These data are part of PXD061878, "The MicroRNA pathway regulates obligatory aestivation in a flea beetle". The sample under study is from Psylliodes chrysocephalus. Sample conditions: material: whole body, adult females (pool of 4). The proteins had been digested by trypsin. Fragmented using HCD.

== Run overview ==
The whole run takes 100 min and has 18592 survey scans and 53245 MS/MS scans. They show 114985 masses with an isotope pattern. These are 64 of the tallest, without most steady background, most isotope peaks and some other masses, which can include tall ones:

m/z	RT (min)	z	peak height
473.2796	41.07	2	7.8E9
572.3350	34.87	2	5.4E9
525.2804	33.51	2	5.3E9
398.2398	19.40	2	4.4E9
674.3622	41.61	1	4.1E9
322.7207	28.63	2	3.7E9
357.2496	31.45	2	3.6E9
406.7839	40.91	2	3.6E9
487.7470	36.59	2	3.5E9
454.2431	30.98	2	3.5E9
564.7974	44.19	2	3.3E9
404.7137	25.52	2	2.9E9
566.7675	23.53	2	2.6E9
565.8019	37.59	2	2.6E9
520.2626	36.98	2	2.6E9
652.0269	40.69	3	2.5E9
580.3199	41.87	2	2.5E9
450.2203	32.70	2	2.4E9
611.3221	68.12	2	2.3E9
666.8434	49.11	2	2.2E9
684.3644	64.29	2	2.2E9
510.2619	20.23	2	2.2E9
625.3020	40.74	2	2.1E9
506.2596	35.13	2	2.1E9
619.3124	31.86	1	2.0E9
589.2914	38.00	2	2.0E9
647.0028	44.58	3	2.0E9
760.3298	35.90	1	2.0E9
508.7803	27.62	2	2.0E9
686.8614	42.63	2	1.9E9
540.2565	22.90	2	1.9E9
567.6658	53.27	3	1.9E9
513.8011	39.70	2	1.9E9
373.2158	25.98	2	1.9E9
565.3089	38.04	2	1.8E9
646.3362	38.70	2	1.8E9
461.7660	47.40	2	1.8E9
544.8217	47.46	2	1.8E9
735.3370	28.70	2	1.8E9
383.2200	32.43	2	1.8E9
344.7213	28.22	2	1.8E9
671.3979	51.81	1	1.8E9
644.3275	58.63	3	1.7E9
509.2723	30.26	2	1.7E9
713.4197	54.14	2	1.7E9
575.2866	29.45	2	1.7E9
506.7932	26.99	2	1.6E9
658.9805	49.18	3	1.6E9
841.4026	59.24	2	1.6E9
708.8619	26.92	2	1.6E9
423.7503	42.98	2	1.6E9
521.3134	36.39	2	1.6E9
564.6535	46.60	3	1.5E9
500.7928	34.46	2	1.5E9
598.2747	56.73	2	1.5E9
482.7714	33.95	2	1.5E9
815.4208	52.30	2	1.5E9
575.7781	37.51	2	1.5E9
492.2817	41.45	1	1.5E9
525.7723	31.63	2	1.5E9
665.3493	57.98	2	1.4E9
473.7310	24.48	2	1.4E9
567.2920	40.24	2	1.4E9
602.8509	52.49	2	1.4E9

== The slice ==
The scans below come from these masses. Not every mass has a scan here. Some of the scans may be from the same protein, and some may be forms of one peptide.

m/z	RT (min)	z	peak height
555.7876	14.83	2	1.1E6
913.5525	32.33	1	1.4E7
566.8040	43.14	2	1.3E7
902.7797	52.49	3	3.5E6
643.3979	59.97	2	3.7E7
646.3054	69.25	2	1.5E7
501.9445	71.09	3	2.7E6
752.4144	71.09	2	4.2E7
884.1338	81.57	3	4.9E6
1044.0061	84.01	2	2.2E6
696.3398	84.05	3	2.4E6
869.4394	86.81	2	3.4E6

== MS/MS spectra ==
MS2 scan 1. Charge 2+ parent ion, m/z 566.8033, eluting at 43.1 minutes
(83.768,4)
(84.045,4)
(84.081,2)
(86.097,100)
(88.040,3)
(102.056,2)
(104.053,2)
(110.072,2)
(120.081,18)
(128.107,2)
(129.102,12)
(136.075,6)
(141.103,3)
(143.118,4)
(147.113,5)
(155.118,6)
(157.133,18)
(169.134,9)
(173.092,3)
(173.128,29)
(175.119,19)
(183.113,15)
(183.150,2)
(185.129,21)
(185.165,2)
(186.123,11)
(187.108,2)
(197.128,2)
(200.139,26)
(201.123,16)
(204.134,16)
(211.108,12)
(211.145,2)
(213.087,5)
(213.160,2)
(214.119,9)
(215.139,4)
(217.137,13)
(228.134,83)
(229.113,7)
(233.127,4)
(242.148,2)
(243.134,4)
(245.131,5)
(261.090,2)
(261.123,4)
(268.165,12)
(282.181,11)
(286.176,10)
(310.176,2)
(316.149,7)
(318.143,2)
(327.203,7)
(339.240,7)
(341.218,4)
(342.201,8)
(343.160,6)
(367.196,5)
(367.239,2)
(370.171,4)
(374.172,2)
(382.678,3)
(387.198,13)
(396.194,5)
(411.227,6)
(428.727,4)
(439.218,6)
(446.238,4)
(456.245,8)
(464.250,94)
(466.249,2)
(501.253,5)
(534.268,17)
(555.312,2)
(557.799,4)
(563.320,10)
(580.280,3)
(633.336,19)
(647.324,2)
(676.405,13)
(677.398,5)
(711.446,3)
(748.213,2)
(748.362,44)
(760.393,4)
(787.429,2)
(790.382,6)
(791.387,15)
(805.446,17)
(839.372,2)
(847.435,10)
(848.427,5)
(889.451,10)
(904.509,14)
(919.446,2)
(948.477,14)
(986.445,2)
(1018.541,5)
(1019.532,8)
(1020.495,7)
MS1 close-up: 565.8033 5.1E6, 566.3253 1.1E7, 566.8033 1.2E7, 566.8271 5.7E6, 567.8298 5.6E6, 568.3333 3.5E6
Fragment assignments: 175.119 = y1 | 387.198 = y3 | 534.268 = y4 | 633.336 = y5 | 748.362 = y6 | 847.435 = y7 | 948.477 = y8 | 185.129 = b2 | 286.176 = b3 | 370.171 = y3-NH3 | 501.253 = y9-H2O^2+ | 268.165 = b3-H2O | 367.239 = b4-H2O | 157.133 = a2 | 557.799 = precursor-H2O^2+ | 316.149 = TVD internal | 86.097 = imm(L/I) | 88.040 = imm(D) | 120.081 = imm(F)
Leading candidate: LATVDVFPDR (very high, 99%)
Protein: NADP-dependent oxidoreductase domain-containing protein (PSYICH_LOCUS7033, A0A9P0CTL1)
Probably mixed in: IMELEEELK/2 at m/z 567.29, with 147.113 = y1 | 245.131 = b2 | 374.172 = b3 | 647.324 = y5 | 889.451 = y7 | 1020.495 = y8

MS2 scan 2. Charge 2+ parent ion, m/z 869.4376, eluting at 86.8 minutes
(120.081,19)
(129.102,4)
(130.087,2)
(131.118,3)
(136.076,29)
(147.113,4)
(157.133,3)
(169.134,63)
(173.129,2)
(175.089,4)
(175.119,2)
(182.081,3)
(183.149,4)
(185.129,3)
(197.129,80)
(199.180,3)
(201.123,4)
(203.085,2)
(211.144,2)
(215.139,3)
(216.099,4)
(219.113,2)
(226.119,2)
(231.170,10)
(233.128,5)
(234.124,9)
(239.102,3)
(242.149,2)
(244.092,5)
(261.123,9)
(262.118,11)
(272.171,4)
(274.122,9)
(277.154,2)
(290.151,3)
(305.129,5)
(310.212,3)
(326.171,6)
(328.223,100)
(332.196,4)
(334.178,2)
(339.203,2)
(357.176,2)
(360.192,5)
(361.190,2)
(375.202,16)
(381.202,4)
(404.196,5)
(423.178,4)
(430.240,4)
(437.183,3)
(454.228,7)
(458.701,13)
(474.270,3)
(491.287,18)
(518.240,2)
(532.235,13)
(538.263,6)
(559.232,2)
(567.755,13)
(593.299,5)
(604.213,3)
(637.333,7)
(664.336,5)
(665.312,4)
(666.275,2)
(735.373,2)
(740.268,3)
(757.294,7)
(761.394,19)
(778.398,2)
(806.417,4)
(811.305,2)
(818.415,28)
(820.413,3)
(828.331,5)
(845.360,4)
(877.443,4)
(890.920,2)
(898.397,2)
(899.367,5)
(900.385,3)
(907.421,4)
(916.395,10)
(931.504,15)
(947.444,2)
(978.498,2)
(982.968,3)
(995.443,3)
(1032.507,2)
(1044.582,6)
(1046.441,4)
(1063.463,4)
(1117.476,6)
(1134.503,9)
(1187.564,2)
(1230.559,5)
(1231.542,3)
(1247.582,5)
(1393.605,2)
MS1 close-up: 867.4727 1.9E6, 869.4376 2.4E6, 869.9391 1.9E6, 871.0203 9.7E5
Fragment assignments: 231.170 = y2 | 328.223 = y3 | 491.287 = y4 | 216.099 = b2 | 604.213 = b5 | 845.360 = b8 | 916.395 = b9 | 1063.463 = b10 | 1134.503 = b11 | 1247.582 = b12 | 310.212 = y3-H2O | 757.294 = b7-NH3 | 828.331 = b8-NH3 | 899.367 = b9-NH3 | 1046.441 = b10-NH3 | 1117.476 = b11-NH3 | 1230.559 = b12-NH3 | 242.149 = GIA internal | 290.151 = AAF internal | 332.196 = FAL internal | 360.192 = YPV internal | 361.190 = AAFA internal | 120.081 = imm(F) | 136.076 = imm(Y)
Leading candidate: NTNNC(cam)GIAAFALYPVL (very high, 99%)
Protein: Uncharacterized protein (PSYICH_LOCUS13381, A0A9P0GET6)

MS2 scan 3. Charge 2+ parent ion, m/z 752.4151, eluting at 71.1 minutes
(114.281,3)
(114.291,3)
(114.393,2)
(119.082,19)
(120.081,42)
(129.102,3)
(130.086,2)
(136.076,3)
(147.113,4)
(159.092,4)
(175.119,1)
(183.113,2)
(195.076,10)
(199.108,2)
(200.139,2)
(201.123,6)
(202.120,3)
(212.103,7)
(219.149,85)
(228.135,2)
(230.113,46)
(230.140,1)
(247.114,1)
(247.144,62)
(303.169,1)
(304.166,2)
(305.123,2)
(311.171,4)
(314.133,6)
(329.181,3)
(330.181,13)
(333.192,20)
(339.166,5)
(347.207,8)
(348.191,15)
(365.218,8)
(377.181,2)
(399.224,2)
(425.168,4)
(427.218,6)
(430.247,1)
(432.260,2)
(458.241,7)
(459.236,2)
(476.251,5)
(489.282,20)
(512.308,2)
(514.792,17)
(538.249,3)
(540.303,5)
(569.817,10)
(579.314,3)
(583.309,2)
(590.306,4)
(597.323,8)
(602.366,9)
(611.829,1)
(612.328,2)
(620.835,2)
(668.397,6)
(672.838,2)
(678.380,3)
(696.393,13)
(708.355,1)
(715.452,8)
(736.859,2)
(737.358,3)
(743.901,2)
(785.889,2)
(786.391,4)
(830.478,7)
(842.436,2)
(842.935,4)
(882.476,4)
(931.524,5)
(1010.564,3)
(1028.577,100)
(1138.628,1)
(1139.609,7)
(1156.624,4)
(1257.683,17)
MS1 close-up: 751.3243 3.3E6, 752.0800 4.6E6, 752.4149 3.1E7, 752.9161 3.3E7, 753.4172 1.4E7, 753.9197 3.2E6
Fragment assignments: 147.113 = y1 | 333.192 = y2 | 432.260 = y3 | 489.282 = y4 | 602.366 = y5 | 715.452 = y6 | 830.478 = y7 | 931.524 = y8 | 1028.577 = y9 | 514.792 = y9^2+ | 1257.683 = y11 | 247.144 = b2 | 348.191 = b3 | 476.251 = b4 | 129.102 = y1-H2O | 130.086 = y1-NH3 | 1010.564 = y9-H2O | 1138.628 = y10-H2O | 1139.609 = y10-NH3 | 569.817 = y10-H2O^2+ | 620.835 = y11-NH3^2+ | 330.181 = b3-H2O | 458.241 = b4-H2O | 219.149 = a2 | 743.901 = precursor-NH3^2+ | 183.113 = VT-H2O internal | 199.108 = PT internal | 201.123 = VT internal | 202.120 = TQ-CO internal | 212.103 = TQ-H2O internal | 230.113 = TQ internal | 311.171 = VTQ-H2O internal | 314.133 = PTD internal | 329.181 = VTQ internal | 399.224 = DLLG internal | 427.218 = PTDL internal | 540.303 = PTDLL internal | 597.323 = PTDLLG internal | 120.081 = imm(F) | 159.092 = imm(W)
Leading candidate: FVTQPTDLLGVWK (very high, 99%)
Protein: NADP-dependent oxidoreductase domain-containing protein (PSYICH_LOCUS7033, A0A9P0CTL1)

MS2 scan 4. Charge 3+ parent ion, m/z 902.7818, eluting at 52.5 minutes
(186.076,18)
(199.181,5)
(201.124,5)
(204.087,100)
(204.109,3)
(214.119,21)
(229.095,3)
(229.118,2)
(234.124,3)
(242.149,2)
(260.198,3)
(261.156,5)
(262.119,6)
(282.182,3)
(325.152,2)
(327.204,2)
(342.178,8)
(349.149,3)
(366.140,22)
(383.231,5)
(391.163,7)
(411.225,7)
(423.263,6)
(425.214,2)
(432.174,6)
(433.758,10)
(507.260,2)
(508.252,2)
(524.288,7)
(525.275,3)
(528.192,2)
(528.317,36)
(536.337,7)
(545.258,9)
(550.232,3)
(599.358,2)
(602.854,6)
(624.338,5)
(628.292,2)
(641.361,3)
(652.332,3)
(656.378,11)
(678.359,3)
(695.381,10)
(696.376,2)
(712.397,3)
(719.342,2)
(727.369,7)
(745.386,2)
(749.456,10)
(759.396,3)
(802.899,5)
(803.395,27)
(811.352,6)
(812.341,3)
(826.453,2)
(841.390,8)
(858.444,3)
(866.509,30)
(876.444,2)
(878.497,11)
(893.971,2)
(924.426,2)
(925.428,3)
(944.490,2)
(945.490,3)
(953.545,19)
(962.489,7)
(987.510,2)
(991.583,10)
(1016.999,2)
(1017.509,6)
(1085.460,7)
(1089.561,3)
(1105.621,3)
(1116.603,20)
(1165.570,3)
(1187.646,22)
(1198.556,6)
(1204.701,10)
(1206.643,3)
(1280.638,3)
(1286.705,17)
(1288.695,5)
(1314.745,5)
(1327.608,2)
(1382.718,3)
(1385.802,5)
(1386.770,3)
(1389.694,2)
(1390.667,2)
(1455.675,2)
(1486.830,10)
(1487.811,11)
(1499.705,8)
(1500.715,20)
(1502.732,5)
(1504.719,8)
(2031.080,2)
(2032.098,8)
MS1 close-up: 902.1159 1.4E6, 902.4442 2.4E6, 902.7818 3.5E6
Fragment assignments: 261.156 = y2 | 528.317 = y5 | 599.358 = y6 | 656.378 = y7 | 866.509 = y9 | 433.758 = y9^2+ | 953.545 = y10 | 1116.603 = y11 | 1187.646 = y12 | 1286.705 = y13 | 1385.802 = y14 | 1486.830 = y15 | 229.095 = b2 | 342.178 = b3 | 641.361 = b6 | 712.397 = b7 | 962.489 = b9 | 325.152 = b3-NH3 | 425.214 = b4-H2O | 524.288 = b5-H2O | 525.275 = b5-NH3 | 624.338 = b6-NH3 | 695.381 = b7-NH3 | 858.444 = b8-NH3 | 944.490 = b9-H2O | 186.076 = HexNAc-H2O oxonium | 204.087 = HexNAc oxonium | 366.140 = HexHexNAc oxonium | 528.192 = Hex2HexNAc oxonium | 745.386 = Y2^3+ | 2031.080 = Y1 | 201.124 = TV internal | 242.149 = LGA internal
Leading candidate: NNITVVAYSPLGAPGLNK plus an N-glycan near 876 Da; its composition is open, taking the precursor as the M+2 isotope peak (high, 90%)
Protein: NADP-dependent oxidoreductase domain-containing protein (PSYICH_LOCUS7033, A0A9P0CTL1)

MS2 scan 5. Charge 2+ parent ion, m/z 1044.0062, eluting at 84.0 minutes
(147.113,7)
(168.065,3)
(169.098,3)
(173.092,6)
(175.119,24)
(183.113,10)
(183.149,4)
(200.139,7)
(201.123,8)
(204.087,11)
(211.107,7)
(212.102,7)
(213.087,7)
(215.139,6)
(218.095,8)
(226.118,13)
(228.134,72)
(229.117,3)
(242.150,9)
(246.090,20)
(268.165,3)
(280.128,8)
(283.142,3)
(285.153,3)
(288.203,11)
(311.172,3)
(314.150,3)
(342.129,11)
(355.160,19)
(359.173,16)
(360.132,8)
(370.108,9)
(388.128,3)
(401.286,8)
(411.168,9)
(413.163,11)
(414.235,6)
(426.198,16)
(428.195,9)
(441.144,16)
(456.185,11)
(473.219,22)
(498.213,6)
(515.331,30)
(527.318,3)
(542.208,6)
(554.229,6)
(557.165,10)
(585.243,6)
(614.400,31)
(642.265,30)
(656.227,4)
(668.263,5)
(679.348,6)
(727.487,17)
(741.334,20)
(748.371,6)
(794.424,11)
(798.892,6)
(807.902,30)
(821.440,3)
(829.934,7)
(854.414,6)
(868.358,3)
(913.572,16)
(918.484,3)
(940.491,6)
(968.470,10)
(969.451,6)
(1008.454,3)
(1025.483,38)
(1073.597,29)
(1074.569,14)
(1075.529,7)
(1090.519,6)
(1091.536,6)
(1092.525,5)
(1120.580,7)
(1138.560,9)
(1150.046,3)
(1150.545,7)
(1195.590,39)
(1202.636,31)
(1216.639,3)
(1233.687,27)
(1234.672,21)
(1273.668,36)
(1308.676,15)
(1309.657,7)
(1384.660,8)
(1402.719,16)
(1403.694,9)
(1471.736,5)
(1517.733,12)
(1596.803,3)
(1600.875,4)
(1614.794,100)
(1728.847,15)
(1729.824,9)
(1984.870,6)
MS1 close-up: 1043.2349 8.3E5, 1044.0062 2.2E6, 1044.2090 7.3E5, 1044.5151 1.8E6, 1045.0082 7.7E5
Fragment assignments: 175.119 = y1 | 288.203 = y2 | 401.286 = y3 | 515.331 = y4 | 614.400 = y5 | 727.487 = y6 | 913.572 = y7 | 1073.597 = y8 | 1202.636 = y9 | 1273.668 = y10 | 1402.719 = y11 | 1517.733 = y12 | 1614.794 = y13 | 807.902 = y13^2+ | 1728.847 = y14 | 228.134 = b2 | 359.173 = b3 | 473.219 = b4 | 1596.803 = y13-H2O | 798.892 = y13-H2O^2+ | 211.107 = b2-NH3 | 868.358 = b8-NH3 | 200.139 = a2 | 212.102 = NP internal | 213.087 = PD internal | 218.095 = NM-CO internal | 246.090 = NM internal | 342.129 = PDE internal | 360.132 = NMN internal | 542.208 = PDEAE internal
Leading candidate: LNMNPDEAEC(cam)WIVNLIR (very high, 99%)
Protein: Eukaryotic translation initiation factor 3 subunit E (PSYICH_LOCUS14925, A0A9P0D885)

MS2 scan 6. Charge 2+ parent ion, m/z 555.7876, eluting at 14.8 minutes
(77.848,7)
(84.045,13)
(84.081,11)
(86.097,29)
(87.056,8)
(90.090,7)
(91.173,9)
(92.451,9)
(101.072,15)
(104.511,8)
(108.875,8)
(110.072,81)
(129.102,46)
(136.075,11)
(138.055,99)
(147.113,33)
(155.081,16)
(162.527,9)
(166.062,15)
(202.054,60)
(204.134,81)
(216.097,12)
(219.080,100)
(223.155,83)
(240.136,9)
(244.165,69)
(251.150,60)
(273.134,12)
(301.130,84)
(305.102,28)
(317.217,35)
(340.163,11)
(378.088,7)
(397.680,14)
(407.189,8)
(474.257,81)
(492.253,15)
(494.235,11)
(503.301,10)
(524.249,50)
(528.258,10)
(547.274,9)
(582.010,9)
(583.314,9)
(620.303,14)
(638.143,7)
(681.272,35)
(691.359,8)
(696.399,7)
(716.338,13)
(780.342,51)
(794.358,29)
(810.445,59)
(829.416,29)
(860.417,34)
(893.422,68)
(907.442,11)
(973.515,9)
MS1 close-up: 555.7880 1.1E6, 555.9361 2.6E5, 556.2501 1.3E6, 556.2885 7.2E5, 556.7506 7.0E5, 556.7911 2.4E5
Fragment assignments: 147.113 = y1 | 204.134 = y2 | 317.217 = y3 | 696.399 = y6 | 810.445 = y7 | 474.257 = y8^2+ | 301.130 = b2 | 681.272 = b5 | 794.358 = b6 | 397.680 = b6^2+ | 907.442 = b7 | 129.102 = y1-H2O | 273.134 = a2 | 547.274 = precursor-NH3^2+ | 494.235 = NEHI internal | 84.045 = imm(E-H2O) | 84.081 = imm(K-NH3) | 86.097 = imm(L/I) | 87.056 = imm(N) | 110.072 = imm(H) | 136.075 = imm(Y)
Leading candidate: YHNEHIIGK (high, 95%)
Protein: NADP-dependent oxidoreductase domain-containing protein (PSYICH_LOCUS7033, A0A9P0CTL1)

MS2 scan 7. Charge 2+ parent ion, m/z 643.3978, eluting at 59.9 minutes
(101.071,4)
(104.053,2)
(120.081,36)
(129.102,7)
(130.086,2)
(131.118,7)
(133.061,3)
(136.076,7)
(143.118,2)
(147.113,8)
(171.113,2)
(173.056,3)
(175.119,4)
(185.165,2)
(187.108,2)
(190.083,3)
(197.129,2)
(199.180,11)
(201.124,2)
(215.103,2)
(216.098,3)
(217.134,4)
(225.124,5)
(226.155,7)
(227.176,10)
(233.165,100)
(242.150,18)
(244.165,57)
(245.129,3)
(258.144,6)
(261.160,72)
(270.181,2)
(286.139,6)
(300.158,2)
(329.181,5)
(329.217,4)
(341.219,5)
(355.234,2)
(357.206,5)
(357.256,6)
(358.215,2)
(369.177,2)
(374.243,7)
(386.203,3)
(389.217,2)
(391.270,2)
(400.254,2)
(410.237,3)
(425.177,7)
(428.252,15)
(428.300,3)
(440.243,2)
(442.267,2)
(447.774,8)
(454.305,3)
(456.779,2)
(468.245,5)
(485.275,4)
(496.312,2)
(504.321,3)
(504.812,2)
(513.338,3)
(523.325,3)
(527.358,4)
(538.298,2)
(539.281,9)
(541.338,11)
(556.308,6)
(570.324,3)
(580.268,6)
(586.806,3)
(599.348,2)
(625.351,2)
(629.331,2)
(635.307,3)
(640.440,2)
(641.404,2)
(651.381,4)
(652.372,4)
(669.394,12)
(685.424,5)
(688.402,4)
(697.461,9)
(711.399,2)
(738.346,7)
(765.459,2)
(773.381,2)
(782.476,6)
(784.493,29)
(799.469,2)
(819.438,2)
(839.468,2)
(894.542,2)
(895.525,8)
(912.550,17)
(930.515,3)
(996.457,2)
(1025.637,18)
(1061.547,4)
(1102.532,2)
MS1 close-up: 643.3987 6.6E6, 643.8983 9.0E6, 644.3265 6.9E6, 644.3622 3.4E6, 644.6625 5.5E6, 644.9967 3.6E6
Fragment assignments: 147.113 = y1 | 244.165 = y2 | 527.358 = y5 | 640.440 = y6 | 697.461 = y7 | 784.493 = y8 | 912.550 = y9 | 456.779 = y9^2+ | 1025.637 = y10 | 261.160 = b2 | 374.243 = b3 | 129.102 = y1-H2O | 130.086 = y1-NH3 | 226.155 = y2-H2O | 894.542 = y9-H2O | 895.525 = y9-NH3 | 447.774 = y9-H2O^2+ | 504.321 = y10-H2O^2+ | 504.812 = y10-NH3^2+ | 485.275 = b4-NH3 | 629.331 = b6-NH3 | 233.165 = a2 | 143.118 = GL-CO internal | 171.113 = GL internal | 216.098 = QS internal | 242.150 = IQ internal | 258.144 = SGL internal | 270.181 = GLV internal | 329.181 = IQS internal | 341.219 = GLVA internal | 355.234 = IIQ internal | 386.203 = IQSG internal | 442.267 = IIQS internal | 101.071 = imm(Q) | 120.081 = imm(F)
Leading candidate: FIIQSGLVAIPK (very high, 99%)
Protein: NADP-dependent oxidoreductase domain-containing protein (PSYICH_LOCUS7033, A0A9P0CTL1)
Probably mixed in: ILMMNPLTNLK/2 at m/z 644.36, with 227.176 = b2 | 358.215 = b3 | 685.424 = y6 | 799.469 = y7 | 1061.547 = y9

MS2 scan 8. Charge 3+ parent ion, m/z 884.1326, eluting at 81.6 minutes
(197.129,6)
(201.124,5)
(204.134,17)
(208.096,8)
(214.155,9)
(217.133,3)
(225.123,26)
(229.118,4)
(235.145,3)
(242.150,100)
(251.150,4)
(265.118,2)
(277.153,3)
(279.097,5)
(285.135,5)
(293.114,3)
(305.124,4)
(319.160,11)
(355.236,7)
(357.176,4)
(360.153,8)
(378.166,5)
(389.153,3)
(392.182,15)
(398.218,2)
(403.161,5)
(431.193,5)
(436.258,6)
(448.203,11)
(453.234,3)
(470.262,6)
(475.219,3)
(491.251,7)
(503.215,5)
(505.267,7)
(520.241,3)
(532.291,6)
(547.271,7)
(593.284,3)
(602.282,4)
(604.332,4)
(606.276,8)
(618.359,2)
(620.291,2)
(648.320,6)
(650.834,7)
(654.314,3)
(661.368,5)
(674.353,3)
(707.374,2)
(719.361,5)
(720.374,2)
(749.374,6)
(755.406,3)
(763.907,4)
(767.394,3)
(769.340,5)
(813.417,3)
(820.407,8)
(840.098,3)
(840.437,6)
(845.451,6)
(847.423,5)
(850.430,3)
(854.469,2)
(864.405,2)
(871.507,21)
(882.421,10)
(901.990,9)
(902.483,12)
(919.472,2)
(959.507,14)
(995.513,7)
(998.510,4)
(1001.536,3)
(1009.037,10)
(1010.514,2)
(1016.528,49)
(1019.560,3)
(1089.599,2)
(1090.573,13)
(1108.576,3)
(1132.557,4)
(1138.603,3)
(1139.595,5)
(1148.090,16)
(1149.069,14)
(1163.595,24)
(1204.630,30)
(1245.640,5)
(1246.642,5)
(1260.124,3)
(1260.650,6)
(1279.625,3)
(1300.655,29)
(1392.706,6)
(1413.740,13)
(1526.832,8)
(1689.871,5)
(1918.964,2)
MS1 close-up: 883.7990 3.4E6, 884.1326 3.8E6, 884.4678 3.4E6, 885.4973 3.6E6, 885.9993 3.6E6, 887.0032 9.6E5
Fragment assignments: 204.134 = y2 | 319.160 = y3 | 448.203 = y4 | 547.271 = y5 | 648.320 = y6 | 749.374 = y7 | 820.407 = y8 | 919.472 = y9 | 1016.528 = y10 | 1163.595 = y11 | 1300.655 = y12 | 650.834 = y12^2+ | 1413.740 = y13 | 707.374 = y13^2+ | 1526.832 = y14 | 763.907 = y14^2+ | 1689.871 = y15 | 845.451 = y15^2+ | 901.990 = y16^2+ | 959.507 = y17^2+ | 1009.037 = y18^2+ | 1090.573 = y19^2+ | 1148.090 = y20^2+ | 1204.630 = y21^2+ | 242.150 = b2 | 355.236 = b3 | 470.262 = b4 | 847.423 = b7 | 1001.536 = b17^2+ | 998.510 = y10-H2O | 755.406 = y14-NH3^2+ | 1260.124 = y22-NH3^2+ | 225.123 = b2-NH3 | 453.234 = b4-NH3 | 214.155 = a2 | 197.129 = PV internal | 201.124 = TV internal | 229.118 = LD internal | 251.150 = IH internal | 277.153 = LY internal | 279.097 = DY internal | 285.135 = HF internal | 357.176 = QLD internal | 378.166 = DYV internal | 392.182 = LDY internal | 398.218 = IHF internal | 491.251 = LDYV internal | 505.267 = DLYL internal | 520.241 = QLDY internal
Leading candidate: LQLDYVDLYLIHFPVATTVEDGK as its M+1 isotope (very high, 99%)
Protein: NADP-dependent oxidoreductase domain-containing protein (PSYICH_LOCUS7033, A0A9P0CTL1)

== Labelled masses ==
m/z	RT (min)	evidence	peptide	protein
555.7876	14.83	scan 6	YHNEHIIGK	NADP-dependent oxidoreductase domain-containing protein (A0A9P0CTL1)
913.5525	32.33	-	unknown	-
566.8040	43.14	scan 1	LATVDVFPDR	NADP-dependent oxidoreductase domain-containing protein (A0A9P0CTL1)
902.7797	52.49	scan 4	NNITVVAYSPLGAPGLNK plus an N-glycan near 876 Da; its composition is open, taking the precursor as the M+2 isotope peak	NADP-dependent oxidoreductase domain-containing protein (A0A9P0CTL1)
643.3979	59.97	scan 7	FIIQSGLVAIPK	NADP-dependent oxidoreductase domain-containing protein (A0A9P0CTL1)
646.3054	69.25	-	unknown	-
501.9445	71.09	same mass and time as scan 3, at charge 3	FVTQPTDLLGVWK	NADP-dependent oxidoreductase domain-containing protein (A0A9P0CTL1)
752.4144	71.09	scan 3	FVTQPTDLLGVWK	NADP-dependent oxidoreductase domain-containing protein (A0A9P0CTL1)
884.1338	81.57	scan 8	LQLDYVDLYLIHFPVATTVEDGK as its M+1 isotope	NADP-dependent oxidoreductase domain-containing protein (A0A9P0CTL1)
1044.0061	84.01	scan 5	LNMNPDEAEC(cam)WIVNLIR	Eukaryotic translation initiation factor 3 subunit E (A0A9P0D885)
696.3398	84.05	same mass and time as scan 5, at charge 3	LNMNPDEAEC(cam)WIVNLIR	Eukaryotic translation initiation factor 3 subunit E (A0A9P0D885)
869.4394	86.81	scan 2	NTNNC(cam)GIAAFALYPVL	Uncharacterized protein (A0A9P0GET6)

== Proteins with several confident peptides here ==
- Scans 1, 3, 4, 6, 7 and 8: 6 peptides of NADP-dependent oxidoreductase domain-containing protein (PSYICH_LOCUS7033, A0A9P0CTL1). These scans cover residues 66-74, 96-105, 117-152, 210-227 and 266-277 of its 336 residues.